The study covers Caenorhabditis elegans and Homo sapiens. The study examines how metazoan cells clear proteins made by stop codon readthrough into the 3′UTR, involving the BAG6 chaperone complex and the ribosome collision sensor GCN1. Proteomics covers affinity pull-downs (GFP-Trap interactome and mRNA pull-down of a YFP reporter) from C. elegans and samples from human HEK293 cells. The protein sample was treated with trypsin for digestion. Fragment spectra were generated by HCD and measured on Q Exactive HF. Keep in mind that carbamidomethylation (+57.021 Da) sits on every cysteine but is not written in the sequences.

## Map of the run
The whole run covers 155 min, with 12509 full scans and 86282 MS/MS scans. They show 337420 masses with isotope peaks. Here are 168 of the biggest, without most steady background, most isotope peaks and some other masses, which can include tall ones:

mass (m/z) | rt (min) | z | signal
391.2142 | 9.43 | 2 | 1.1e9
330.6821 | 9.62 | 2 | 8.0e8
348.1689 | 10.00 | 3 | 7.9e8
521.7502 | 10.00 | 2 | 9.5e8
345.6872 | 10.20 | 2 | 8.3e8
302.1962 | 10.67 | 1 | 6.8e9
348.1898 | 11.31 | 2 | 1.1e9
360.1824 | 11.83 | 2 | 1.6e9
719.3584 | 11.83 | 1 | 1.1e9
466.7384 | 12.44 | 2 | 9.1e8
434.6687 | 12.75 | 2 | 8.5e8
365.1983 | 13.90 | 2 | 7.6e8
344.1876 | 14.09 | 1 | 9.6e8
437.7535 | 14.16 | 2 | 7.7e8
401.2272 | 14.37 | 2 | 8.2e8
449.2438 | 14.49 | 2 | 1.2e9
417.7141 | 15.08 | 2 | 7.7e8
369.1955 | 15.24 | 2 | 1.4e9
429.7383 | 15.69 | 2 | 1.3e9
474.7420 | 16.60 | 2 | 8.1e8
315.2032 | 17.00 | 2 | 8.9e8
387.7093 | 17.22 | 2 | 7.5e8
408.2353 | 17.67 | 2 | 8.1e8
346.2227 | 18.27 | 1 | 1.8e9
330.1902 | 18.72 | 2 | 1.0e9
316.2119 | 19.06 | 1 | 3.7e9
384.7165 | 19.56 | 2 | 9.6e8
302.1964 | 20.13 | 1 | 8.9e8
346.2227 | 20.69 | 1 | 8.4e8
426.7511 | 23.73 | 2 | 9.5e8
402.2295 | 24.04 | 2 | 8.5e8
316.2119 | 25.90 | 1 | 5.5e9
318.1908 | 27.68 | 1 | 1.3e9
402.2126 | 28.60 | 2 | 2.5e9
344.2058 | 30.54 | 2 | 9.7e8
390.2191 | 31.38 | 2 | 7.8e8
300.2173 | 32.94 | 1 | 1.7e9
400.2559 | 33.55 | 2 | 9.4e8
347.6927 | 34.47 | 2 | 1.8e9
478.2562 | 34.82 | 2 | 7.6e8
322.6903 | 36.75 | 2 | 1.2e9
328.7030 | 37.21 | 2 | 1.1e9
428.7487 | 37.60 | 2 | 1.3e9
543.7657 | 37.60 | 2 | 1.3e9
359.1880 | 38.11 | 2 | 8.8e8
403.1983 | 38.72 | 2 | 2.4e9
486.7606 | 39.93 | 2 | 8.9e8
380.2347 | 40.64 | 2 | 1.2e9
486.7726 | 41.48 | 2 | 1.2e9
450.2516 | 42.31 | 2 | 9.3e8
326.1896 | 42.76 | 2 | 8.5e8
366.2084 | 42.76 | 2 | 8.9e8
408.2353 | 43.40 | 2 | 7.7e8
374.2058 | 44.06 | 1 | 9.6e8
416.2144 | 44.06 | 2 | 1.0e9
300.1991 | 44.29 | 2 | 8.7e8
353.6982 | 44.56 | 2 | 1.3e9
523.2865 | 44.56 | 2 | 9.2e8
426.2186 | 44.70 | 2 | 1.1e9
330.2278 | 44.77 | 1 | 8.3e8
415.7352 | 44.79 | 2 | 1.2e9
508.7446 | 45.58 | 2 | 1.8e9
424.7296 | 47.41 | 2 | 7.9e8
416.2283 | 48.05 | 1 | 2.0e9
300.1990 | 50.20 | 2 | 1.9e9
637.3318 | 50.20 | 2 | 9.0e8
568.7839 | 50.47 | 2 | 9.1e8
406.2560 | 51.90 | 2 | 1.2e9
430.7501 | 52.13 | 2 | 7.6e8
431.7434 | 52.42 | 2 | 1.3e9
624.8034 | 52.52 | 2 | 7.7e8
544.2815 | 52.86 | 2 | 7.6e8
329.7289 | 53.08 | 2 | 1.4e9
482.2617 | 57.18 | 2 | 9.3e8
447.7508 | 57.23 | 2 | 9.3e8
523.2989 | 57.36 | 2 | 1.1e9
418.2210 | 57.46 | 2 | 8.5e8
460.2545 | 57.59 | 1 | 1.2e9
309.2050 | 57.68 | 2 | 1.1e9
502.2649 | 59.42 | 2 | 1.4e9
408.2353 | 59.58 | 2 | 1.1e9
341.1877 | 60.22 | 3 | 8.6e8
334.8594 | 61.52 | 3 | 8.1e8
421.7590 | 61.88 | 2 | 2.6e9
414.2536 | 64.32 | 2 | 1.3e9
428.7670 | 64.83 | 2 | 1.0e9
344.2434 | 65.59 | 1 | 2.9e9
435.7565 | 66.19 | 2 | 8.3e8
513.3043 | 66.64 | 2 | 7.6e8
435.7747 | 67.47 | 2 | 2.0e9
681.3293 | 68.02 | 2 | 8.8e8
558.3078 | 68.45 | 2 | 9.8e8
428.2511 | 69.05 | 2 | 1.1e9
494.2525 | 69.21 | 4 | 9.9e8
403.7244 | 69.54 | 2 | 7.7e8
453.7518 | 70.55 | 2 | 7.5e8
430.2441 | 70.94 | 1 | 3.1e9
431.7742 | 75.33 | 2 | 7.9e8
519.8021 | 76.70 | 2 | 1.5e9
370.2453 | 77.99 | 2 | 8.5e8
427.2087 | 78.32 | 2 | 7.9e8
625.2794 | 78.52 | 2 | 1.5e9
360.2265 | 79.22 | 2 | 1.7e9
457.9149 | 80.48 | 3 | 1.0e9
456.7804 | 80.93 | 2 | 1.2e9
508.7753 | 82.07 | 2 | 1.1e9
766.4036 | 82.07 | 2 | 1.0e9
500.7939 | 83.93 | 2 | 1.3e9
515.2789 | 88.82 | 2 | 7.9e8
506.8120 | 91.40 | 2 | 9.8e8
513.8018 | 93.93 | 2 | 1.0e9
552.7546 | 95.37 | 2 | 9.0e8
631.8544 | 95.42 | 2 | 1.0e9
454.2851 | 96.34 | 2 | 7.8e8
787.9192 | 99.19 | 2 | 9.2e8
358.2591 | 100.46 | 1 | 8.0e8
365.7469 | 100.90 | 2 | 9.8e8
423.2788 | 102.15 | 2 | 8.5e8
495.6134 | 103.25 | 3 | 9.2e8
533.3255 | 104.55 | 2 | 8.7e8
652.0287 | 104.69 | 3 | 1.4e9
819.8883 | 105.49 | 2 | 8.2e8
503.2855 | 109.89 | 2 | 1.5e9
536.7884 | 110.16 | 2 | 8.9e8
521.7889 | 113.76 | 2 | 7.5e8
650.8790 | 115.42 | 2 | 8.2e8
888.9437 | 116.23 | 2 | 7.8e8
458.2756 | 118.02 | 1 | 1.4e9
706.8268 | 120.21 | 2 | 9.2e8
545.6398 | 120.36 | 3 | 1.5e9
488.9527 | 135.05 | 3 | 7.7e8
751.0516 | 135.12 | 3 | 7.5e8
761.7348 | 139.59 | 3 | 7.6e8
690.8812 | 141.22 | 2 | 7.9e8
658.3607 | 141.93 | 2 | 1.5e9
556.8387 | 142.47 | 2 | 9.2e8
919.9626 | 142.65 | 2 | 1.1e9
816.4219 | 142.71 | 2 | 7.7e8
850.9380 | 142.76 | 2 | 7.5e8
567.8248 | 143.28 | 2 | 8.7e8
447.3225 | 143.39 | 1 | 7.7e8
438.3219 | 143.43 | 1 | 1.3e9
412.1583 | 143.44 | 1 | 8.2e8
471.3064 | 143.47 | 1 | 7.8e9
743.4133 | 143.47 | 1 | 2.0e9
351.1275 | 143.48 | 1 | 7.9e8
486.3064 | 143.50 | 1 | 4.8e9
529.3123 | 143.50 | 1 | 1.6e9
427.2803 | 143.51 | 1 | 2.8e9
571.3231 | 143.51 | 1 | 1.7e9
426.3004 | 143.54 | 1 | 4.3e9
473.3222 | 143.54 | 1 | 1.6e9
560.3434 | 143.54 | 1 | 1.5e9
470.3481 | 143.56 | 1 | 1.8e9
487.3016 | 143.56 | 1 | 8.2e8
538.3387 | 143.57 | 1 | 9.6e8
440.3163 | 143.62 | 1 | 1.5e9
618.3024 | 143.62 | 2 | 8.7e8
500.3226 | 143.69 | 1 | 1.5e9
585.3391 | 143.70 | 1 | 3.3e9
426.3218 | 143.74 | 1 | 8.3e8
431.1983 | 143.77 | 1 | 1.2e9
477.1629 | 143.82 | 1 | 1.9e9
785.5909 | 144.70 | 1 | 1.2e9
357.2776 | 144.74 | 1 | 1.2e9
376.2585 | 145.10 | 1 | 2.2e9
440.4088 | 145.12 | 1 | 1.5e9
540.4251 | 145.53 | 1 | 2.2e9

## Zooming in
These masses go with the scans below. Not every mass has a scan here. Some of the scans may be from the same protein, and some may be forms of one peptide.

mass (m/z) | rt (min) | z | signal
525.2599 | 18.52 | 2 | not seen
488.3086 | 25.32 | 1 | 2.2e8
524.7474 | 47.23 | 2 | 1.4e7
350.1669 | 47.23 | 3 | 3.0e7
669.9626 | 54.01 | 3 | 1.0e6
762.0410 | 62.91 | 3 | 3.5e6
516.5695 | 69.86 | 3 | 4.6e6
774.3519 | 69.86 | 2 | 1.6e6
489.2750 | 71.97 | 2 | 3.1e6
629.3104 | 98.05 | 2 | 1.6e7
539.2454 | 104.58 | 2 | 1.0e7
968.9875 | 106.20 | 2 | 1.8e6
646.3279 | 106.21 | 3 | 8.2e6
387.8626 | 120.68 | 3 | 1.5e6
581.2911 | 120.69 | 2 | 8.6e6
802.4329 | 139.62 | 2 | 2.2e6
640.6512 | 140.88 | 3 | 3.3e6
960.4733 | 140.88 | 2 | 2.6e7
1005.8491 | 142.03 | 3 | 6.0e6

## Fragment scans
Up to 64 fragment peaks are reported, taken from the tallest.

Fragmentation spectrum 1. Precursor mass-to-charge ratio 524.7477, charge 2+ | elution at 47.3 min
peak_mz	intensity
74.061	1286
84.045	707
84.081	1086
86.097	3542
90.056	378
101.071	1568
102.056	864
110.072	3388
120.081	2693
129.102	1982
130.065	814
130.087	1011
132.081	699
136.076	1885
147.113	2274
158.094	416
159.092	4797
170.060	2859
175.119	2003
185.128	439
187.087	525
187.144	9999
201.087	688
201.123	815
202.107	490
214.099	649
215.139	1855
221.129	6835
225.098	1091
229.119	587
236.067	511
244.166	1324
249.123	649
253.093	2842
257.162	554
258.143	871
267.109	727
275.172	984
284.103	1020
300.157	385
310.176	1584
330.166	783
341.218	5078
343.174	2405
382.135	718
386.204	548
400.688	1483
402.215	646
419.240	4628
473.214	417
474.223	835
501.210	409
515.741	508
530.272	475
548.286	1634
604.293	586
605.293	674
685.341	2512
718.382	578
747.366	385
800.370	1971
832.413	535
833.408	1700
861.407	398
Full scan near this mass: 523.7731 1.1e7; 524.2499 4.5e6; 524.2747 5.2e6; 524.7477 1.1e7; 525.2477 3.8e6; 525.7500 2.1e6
Leading candidate: TFDHEPFR
Certainty: confident
Fragment assignments: 74.061 is a1, 84.045 is immonium E-H2O, 102.056 is immonium E, 110.072 is immonium H, 120.081 is immonium F, 158.094 is y1-NH3, 175.119 is y1, 221.129 is a2, 249.123 is b2, 343.174 is y5²⁺, 382.135 is internal DHE, 400.688 is y6²⁺, 402.215 is y3-NH3, 419.240 is y3, 473.214 is a4, 474.223 is y7²⁺, 501.210 is b4, 515.741 is parent-H2O²⁺, 530.272 is y4-H2O, 548.286 is y4, 685.341 is y5, 800.370 is y6

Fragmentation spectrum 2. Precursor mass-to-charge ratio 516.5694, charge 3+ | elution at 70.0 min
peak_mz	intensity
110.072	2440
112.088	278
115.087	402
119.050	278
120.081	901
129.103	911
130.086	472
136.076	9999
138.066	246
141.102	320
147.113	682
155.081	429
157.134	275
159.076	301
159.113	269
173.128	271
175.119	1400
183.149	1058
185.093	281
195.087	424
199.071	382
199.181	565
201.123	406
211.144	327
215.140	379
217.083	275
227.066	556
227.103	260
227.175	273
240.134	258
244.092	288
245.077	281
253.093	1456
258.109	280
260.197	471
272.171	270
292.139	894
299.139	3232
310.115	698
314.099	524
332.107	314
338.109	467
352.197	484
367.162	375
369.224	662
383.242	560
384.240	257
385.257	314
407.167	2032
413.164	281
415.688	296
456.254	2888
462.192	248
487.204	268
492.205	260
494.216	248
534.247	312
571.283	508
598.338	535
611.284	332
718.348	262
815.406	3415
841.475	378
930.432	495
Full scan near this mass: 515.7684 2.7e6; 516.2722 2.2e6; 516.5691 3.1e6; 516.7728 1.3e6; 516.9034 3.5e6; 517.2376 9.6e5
Leading candidate: YYPGHDPFDSPPR
Certainty: confident
Fragment assignments: 110.072 is immonium H, 112.088 is immonium R-NH3, 120.081 is immonium F, 136.076 is immonium Y, 155.081 is internal PG, 175.119 is y1, 185.093 is internal SP, 195.087 is internal GH, 253.093 is internal HD, 272.171 is y2, 292.139 is internal PGH, 299.139 is a2, 310.115 is internal GHD, 352.197 is y3-NH3, 369.224 is y3, 407.167 is internal PGHD, 456.254 is y4, 534.247 is y9²⁺, 571.283 is y5, 611.284 is y11²⁺, 718.348 is y6, 815.406 is y7, 930.432 is y8

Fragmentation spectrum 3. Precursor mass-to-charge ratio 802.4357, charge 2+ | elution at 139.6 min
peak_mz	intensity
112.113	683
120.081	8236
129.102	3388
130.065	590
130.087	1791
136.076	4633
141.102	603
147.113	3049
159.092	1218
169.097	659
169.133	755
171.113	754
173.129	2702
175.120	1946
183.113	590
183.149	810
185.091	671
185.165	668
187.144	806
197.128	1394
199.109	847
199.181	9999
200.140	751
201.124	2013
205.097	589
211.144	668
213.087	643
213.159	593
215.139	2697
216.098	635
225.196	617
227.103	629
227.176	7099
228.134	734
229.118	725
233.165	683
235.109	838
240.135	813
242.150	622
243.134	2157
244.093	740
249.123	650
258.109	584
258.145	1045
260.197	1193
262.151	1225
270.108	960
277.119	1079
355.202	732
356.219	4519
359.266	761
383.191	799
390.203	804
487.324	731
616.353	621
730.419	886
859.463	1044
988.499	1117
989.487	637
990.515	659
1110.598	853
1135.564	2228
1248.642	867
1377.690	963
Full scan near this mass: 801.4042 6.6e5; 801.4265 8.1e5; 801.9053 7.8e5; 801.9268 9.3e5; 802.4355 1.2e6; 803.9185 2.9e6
Leading candidate: LIEIFEENEQVLK
Certainty: confident
Fragment assignments: 120.081 is immonium F, 129.102 is y1-H2O, 130.087 is y1-NH3, 147.113 is y1, 185.165 is internal VL-CO, 199.181 is a2, 200.140 is internal QV-CO, 213.159 is internal VL, 215.139 is internal IE-CO, 216.098 is internal EN-CO, 227.176 is b2, 228.134 is internal QV, 243.134 is internal IE, 244.093 is internal EN, 249.123 is internal FE-CO, 258.109 is internal EQ, 260.197 is y2, 277.119 is internal FE, 356.219 is b3, 359.266 is y3, 390.203 is internal EIF, 487.324 is y4, 988.499 is b8, 1135.564 is y9, 1248.642 is y10, 1377.690 is y11

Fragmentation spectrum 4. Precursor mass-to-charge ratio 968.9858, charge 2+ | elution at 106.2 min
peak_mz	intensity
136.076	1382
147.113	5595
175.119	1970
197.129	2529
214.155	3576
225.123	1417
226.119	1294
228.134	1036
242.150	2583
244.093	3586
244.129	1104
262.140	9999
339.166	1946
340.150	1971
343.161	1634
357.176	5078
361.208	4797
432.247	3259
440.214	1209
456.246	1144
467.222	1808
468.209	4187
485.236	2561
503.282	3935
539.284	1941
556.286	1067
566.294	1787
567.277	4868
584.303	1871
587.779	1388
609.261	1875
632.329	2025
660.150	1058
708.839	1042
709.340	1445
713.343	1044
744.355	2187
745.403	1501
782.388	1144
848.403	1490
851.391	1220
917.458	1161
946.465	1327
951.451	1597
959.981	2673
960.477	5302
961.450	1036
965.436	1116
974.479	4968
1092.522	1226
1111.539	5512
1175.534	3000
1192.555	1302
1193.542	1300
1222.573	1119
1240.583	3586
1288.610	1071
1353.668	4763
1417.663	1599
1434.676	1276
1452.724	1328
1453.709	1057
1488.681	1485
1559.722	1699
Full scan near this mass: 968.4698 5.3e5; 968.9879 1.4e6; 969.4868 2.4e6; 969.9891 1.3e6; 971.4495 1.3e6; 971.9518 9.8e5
Leading candidate: QLDQVLEHGGDIEAAVDK
Certainty: confident
Fragment assignments: 147.113 is y1, 214.155 is a2, 225.123 is b2-NH3, 228.134 is internal QV, 242.150 is b2, 244.093 is internal DQ, 244.129 is y2-H2O, 262.140 is y2, 339.166 is b3-H2O, 340.150 is b3-NH3, 343.161 is internal DQV, 357.176 is b3, 361.208 is y3, 432.247 is y4, 456.246 is internal LDQV, 467.222 is b4-H2O, 468.209 is b4-NH3, 485.236 is b4, 503.282 is y5, 566.294 is b5-H2O, 567.277 is b5-NH3, 584.303 is b5, 587.779 is b11-H2O²⁺, 632.329 is y6, 708.839 is b13-H2O²⁺, 709.340 is b13-NH3²⁺, 744.355 is b14-H2O²⁺, 745.403 is y7, 782.388 is y15-NH3²⁺, 917.458 is y9, 946.465 is b8-NH3, 959.981 is parent-H2O²⁺, 960.477 is parent-NH3²⁺, 974.479 is y10, 1111.539 is y11, 1175.534 is b11-NH3, 1192.555 is b11, 1222.573 is y12-H2O, 1240.583 is y12, 1288.610 is b12-NH3, 1353.668 is y13, 1417.663 is b13-NH3, 1434.676 is b13, 1452.724 is y14, 1559.722 is b15-NH3

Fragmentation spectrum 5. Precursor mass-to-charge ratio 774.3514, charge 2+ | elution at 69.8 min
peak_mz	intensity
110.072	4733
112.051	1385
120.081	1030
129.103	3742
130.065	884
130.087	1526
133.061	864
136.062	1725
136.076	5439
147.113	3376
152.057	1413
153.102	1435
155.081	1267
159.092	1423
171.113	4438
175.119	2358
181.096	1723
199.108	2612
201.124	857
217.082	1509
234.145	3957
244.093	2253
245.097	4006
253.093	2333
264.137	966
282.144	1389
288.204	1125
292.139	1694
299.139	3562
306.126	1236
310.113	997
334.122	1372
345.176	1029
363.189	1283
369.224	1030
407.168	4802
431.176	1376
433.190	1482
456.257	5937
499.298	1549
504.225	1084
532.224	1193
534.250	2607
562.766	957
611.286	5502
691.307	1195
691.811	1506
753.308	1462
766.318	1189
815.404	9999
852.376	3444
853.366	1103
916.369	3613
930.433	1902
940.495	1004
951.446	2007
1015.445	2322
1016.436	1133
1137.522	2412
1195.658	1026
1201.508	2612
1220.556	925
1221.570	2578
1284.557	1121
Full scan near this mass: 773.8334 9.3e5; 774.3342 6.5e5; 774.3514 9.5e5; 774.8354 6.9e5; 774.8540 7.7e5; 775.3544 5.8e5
The same neutral mass as scan 2, at another charge and at about the same time. Recurring here: scan 2's y1, y3, y4, y7, y8, y9²⁺ and y11²⁺.
Leading candidate: YYPGHDPFDSPPR
Certainty: confident
Fragment assignments: 110.072 is immonium H, 120.081 is immonium F, 136.076 is immonium Y, 175.119 is y1, 282.144 is internal SPP, 292.139 is internal PGH, 299.139 is a2, 310.113 is internal GHD, 369.224 is y3, 407.168 is internal PGHD, 456.257 is y4, 534.250 is y9²⁺, 611.286 is y11²⁺, 815.404 is y7, 930.433 is y8, 1221.570 is y11
Likely also present: TPM(+15.99)WVYNM(+15.99)EESK (2+), giving 147.113 is y1, 199.108 is b2, 234.145 is y2, 363.189 is y3, 532.224 is b4, 753.308 is y6, 916.369 is y7, 1015.445 is y8

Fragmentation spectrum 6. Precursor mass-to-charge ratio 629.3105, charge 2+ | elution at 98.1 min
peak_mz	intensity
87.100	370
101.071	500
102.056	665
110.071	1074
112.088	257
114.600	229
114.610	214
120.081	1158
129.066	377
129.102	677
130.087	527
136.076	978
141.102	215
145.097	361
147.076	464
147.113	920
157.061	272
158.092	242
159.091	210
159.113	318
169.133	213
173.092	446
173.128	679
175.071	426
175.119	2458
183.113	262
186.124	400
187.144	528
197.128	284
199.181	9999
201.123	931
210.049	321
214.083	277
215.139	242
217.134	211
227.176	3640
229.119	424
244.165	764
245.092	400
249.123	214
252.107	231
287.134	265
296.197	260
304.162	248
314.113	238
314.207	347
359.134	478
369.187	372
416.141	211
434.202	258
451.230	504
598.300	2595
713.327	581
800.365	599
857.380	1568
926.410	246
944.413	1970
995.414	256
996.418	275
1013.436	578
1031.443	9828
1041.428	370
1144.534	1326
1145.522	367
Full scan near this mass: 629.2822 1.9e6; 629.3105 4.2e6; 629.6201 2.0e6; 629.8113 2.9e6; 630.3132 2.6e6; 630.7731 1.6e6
Leading candidate: ILSSGSDFFER
Certainty: confident
Fragment assignments: 102.056 is immonium E, 112.088 is immonium R-NH3, 120.081 is immonium F, 147.076 is internal SS-CO, 157.061 is internal SS-H2O, 158.092 is y1-NH3, 173.128 is internal LS-CO, 175.071 is internal SS, 175.119 is y1, 183.113 is internal LS-H2O, 199.181 is a2, 201.123 is internal LS, 227.176 is b2, 287.134 is y2-NH3, 296.197 is b3-H2O, 304.162 is y2, 314.207 is b3, 434.202 is y3-NH3, 451.230 is y3, 598.300 is y4, 713.327 is y5, 800.365 is y6, 857.380 is y7, 926.410 is y8-H2O, 944.413 is y8, 1013.436 is y9-H2O, 1031.443 is y9, 1144.534 is y10

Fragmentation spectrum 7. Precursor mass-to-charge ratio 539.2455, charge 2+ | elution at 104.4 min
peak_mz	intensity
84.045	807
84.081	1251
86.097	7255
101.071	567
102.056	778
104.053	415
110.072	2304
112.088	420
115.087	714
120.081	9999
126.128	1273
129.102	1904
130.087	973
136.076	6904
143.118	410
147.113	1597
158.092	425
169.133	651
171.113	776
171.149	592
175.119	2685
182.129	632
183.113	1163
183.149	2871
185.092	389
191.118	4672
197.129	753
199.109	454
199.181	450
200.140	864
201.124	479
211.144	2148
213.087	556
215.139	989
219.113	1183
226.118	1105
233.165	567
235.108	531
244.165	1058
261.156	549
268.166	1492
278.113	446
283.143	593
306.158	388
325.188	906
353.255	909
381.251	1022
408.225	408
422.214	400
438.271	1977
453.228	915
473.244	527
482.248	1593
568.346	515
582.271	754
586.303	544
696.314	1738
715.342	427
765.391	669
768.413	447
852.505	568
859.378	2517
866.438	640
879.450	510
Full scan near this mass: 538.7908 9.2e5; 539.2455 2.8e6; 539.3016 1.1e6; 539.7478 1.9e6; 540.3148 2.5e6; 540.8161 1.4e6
Leading candidate: AFYNEFMR
Certainty: confident
Fragment assignments: 84.045 is immonium E-H2O, 102.056 is immonium E, 104.053 is immonium M, 112.088 is immonium R-NH3, 120.081 is immonium F, 136.076 is immonium Y, 158.092 is y1-NH3, 175.119 is y1, 191.118 is a2, 219.113 is b2, 306.158 is y2, 453.228 is y3, 582.271 is y4, 696.314 is y5, 859.378 is y6

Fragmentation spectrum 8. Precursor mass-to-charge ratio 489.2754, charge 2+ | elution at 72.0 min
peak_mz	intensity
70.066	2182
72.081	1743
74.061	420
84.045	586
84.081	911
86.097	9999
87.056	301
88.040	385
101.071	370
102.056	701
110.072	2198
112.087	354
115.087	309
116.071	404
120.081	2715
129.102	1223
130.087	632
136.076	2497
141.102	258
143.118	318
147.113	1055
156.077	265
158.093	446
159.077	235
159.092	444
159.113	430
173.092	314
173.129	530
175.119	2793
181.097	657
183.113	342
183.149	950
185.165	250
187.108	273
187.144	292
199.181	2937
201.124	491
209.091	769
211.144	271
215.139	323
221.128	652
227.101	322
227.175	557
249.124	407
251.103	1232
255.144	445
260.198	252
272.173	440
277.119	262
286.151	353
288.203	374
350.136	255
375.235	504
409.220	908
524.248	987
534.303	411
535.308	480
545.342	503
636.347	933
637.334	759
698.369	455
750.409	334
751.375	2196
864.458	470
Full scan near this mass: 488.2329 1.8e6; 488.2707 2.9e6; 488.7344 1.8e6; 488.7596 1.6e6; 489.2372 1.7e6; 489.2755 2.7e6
Leading candidate: IIDSFVQR
Certainty: fairly confident
Fragment assignments: 72.081 is immonium V, 84.045 is immonium Q-NH3, 86.097 is immonium L/I, 88.040 is immonium D, 101.071 is immonium Q, 112.087 is immonium R-NH3, 120.081 is immonium F, 158.093 is y1-NH3, 175.119 is y1, 199.181 is a2, 227.175 is b2, 286.151 is y2-NH3, 350.136 is internal DSF, 636.347 is y5, 751.375 is y6, 864.458 is y7

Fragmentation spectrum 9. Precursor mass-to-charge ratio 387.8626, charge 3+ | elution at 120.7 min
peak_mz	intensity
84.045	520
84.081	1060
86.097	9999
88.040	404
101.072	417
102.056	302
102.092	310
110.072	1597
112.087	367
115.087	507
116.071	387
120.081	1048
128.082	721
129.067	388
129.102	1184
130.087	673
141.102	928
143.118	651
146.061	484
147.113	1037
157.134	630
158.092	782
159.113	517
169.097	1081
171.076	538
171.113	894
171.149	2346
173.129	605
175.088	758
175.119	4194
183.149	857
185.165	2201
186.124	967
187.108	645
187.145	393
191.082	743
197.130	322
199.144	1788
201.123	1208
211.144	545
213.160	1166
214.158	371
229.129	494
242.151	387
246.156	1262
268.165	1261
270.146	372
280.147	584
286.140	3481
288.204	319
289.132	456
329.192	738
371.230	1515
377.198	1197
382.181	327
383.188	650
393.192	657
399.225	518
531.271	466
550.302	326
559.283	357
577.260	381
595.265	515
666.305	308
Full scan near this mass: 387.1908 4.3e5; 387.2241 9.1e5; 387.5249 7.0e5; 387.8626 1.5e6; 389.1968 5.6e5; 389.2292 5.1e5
Leading candidate: LGDLPAW(+31.99)MAR
Certainty: fairly confident
Fragment assignments: 86.097 is immonium L/I, 88.040 is immonium D, 112.087 is immonium R-NH3, 143.118 is a2, 158.092 is y1-NH3, 171.113 is b2, 175.119 is y1, 229.129 is y2-NH3, 246.156 is y2, 286.140 is b3, 371.230 is a4, 377.198 is y3, 382.181 is y6²⁺, 399.225 is b4, 595.265 is y4, 666.305 is y5

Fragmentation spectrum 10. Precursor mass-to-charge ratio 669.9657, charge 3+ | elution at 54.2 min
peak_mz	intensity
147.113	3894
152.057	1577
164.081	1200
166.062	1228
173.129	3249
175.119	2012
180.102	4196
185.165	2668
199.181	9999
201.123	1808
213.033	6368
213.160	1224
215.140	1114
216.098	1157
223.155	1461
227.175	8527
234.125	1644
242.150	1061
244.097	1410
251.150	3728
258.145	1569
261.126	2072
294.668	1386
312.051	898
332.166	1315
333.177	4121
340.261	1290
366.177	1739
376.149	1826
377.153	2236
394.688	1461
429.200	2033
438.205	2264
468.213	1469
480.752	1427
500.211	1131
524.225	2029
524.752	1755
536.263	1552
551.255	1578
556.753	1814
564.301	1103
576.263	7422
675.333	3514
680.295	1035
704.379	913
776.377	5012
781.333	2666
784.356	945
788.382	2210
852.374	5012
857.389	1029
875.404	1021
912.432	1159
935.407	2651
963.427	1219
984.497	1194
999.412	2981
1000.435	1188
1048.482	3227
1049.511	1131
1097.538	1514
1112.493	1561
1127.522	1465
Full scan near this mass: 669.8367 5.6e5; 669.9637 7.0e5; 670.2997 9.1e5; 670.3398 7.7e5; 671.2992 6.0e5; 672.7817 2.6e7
Leading candidate: no peptide assigned

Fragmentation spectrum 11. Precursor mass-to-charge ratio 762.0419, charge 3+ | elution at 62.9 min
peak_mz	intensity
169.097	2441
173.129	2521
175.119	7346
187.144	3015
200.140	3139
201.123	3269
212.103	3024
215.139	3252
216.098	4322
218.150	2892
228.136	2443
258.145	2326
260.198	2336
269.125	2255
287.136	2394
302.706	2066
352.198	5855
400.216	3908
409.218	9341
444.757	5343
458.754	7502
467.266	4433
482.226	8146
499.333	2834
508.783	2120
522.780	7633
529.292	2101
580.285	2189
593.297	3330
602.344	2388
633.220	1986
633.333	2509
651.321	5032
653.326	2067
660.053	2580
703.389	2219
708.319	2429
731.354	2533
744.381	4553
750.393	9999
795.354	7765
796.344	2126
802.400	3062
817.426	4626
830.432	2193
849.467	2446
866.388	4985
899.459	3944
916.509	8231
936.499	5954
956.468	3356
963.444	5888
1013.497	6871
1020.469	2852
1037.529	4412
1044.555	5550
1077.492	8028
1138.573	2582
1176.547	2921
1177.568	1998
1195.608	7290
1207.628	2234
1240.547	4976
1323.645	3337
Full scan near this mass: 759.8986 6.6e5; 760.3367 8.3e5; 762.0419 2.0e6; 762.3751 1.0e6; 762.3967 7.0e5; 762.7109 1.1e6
Leading candidate: ITHIHTNVQYGGPASDM(+15.99)DIAK
Certainty: confident
Fragment assignments: 169.097 is internal PA, 187.144 is a2, 200.140 is y2-H2O, 201.123 is y2-NH3, 212.103 is internal GGP, 215.139 is b2, 216.098 is internal TN, 218.150 is y2, 228.136 is internal VQ, 352.198 is b3, 400.216 is b7-H2O²⁺, 409.218 is b7²⁺, 458.754 is b8²⁺, 482.226 is y9²⁺, 522.780 is b9²⁺, 593.297 is y5, 602.344 is b5, 633.220 is internal PASDM(+15.99)D, 703.389 is b6, 708.319 is y6, 731.354 is y7-CH4SO, 795.354 is y7, 817.426 is b7, 866.388 is y8, 899.459 is b8-NH3, 916.509 is b8, 956.468 is y10-CH4SO, 963.444 is y9, 1020.469 is y10, 1044.555 is b9, 1077.492 is y11, 1176.547 is y12-CH4SO, 1207.628 is b10, 1240.547 is y12

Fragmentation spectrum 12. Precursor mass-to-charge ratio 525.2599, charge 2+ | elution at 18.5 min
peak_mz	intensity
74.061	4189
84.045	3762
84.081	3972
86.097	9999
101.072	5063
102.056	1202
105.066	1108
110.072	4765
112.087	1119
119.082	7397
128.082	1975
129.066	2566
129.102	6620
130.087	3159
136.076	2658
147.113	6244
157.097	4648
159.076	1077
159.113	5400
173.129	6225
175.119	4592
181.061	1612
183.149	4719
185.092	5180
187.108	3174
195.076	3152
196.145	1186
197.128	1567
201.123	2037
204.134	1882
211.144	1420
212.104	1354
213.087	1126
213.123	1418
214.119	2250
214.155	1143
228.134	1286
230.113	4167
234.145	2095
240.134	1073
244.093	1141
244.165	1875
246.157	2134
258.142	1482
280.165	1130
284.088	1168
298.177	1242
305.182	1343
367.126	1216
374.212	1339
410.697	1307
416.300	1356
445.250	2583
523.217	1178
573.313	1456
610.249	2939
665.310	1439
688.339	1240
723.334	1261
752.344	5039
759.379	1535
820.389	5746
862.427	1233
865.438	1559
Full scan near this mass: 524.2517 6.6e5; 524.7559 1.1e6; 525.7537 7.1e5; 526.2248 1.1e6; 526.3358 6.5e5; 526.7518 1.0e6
Leading candidate: SPISGSDTTGK
Certainty: confident
Fragment assignments: 74.061 is immonium T, 84.081 is immonium K-NH3, 86.097 is immonium L/I, 129.102 is y1-H2O, 130.087 is y1-NH3, 147.113 is y1, 157.097 is a2, 185.092 is b2, 187.108 is y2-NH3, 204.134 is y2, 280.165 is b3-H2O, 298.177 is b3, 305.182 is y3, 665.310 is y7, 752.344 is y8

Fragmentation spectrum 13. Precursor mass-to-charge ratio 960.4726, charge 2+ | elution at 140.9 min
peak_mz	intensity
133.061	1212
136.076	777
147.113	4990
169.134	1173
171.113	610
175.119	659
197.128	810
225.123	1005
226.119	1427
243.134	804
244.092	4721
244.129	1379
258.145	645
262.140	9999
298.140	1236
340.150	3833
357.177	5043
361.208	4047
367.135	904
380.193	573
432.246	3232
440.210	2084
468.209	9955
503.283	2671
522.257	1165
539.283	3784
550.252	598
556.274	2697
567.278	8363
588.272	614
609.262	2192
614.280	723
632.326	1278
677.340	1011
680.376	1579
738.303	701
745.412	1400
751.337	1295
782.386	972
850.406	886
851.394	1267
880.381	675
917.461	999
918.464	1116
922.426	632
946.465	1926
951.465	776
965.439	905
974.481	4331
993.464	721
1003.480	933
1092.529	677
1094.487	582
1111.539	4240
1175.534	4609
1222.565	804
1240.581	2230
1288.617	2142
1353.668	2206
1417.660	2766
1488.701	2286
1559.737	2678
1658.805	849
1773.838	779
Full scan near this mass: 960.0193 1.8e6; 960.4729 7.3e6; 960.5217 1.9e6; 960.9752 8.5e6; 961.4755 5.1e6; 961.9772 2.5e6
Against scan 4, this peptide measures about 17.03 Da lighter. Recurring here: scan 4's y5, y6, y7, y9, y10, y11, y12 and y13. Moved by the same mass: that scan's b2 to 225.123, b3 to 340.150, b4 to 468.209, b5 to 567.278, b11 to 1175.534.
Leading candidate: (-17.03)-QLDQVLEHGGDIEAAVDK
Certainty: confident
Fragment assignments: 147.113 is y1, 171.113 is internal AV, 197.128 is a2, 225.123 is b2, 243.134 is internal LE, 244.092 is internal DQ, 244.129 is y2-H2O, 262.140 is y2, 340.150 is b3, 357.177 is internal LDQ, 361.208 is y3, 367.135 is internal HGGD, 380.193 is internal LEH, 432.246 is y4, 468.209 is b4, 503.283 is y5, 539.283 is a5, 550.252 is b5-NH3, 556.274 is y11²⁺, 567.278 is b5, 588.272 is b11²⁺, 632.326 is y6, 677.340 is y13²⁺, 745.412 is y7, 782.386 is y15-NH3²⁺, 917.461 is y9, 918.464 is a8, 946.465 is b8, 951.465 is parent-H2O²⁺, 974.481 is y10, 1003.480 is b9, 1111.539 is y11, 1175.534 is b11, 1222.565 is y12-H2O, 1240.581 is y12, 1288.617 is b12, 1353.668 is y13, 1417.660 is b13, 1488.701 is b14, 1559.737 is b15, 1658.805 is b16, 1773.838 is b17

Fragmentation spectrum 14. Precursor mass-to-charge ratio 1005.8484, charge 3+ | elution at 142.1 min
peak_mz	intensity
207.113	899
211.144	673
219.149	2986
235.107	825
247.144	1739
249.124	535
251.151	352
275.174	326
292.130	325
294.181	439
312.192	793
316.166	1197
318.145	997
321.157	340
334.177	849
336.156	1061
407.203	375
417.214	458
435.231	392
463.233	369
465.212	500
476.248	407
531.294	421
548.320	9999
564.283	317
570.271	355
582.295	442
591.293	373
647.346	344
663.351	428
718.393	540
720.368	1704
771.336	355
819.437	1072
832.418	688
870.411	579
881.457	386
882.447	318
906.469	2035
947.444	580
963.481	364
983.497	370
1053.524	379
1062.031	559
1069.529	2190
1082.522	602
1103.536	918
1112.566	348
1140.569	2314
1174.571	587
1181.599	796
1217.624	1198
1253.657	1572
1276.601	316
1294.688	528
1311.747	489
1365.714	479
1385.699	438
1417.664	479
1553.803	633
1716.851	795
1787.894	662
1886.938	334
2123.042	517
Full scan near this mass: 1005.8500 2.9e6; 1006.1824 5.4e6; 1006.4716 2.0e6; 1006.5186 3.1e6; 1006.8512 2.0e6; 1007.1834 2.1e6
Leading candidate: FVSFTPLTPTHAYSNVLAYSVGDPIYR
Certainty: confident
Fragment assignments: 207.113 is internal SF-CO, 211.144 is internal PL, 219.149 is a2, 235.107 is internal SF, 247.144 is b2, 249.124 is internal FT, 294.181 is internal TPL-H2O, 312.192 is internal TPL, 316.166 is b3-H2O, 318.145 is internal SFT-H2O, 321.157 is y2-NH3, 334.177 is b3, 336.156 is internal SFT, 407.203 is internal PTHA, 463.233 is b4-H2O, 531.294 is y4-NH3, 548.320 is y4, 564.283 is b5-H2O, 570.271 is internal PTHAY, 582.295 is b5, 663.351 is y5, 720.368 is y6, 819.437 is y7, 832.418 is b15²⁺, 906.469 is y8, 1053.524 is y19-NH3²⁺, 1062.031 is y19²⁺, 1069.529 is y9, 1112.566 is y20²⁺, 1140.569 is y10, 1217.624 is y22²⁺, 1253.657 is y11, 1553.803 is y14, 1716.851 is y15, 1787.894 is y16, 2123.042 is y19

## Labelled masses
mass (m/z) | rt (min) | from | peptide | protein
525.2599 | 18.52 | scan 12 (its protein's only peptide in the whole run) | SPISGSDTTGK | fbn-1 (rests on one peptide)
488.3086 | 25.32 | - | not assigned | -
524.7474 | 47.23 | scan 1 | TFDHEPFR | MARVEL domain-containing protein (Q19531)
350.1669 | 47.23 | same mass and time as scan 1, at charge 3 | TFDHEPFR | MARVEL domain-containing protein (Q19531)
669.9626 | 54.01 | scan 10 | not assigned | -
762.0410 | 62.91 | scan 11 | ITHIHTNVQYGGPASDM(+15.99)DIAK | MARVEL domain-containing protein (Q19531)
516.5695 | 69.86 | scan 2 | YYPGHDPFDSPPR | MARVEL domain-containing protein (Q19531)
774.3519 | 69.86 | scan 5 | YYPGHDPFDSPPR | MARVEL domain-containing protein (Q19531)
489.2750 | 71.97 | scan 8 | IIDSFVQR | lin-65
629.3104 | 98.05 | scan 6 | ILSSGSDFFER | CUB-like domain-containing protein (Q93765)
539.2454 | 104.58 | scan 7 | AFYNEFMR | R53.4
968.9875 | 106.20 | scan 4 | QLDQVLEHGGDIEAAVDK | spp-15
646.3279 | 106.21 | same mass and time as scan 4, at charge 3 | QLDQVLEHGGDIEAAVDK | spp-15
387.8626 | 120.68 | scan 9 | LGDLPAW(+31.99)MAR | R53.4
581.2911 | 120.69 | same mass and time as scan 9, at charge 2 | LGDLPAW(+31.99)MAR | R53.4
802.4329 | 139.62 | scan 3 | LIEIFEENEQVLK | lin-65
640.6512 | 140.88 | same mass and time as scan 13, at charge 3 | (-17.03)-QLDQVLEHGGDIEAAVDK | spp-15
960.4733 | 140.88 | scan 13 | (-17.03)-QLDQVLEHGGDIEAAVDK | spp-15
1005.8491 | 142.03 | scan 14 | FVSFTPLTPTHAYSNVLAYSVGDPIYR | CUB-like domain-containing protein (Q93765)

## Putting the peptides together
- Scans 1, 2, 5 and 11: 3 peptides of MARVEL domain-containing protein (CELE_F17H10.2, Q19531). These scans cover residues 14-55 of its 251 residues.
- Scans 3 and 8: 2 peptides of LIN-65L (lin-65, Q95XN0). These scans cover residues 342-354 and 407-414 of its 728 residues.
- Scans 6 and 14: 2 peptides of CUB-like domain-containing protein (CELE_F53C11.1, Q93765). These scans cover residues 240-250 and 288-314 of its 494 residues.
- Scans 7 and 9: 2 peptides of Putative ATP synthase subunit f, mitochondrial (R53.4, Q22021). These scans cover residues 79-88 and 95-102 of its 153 residues.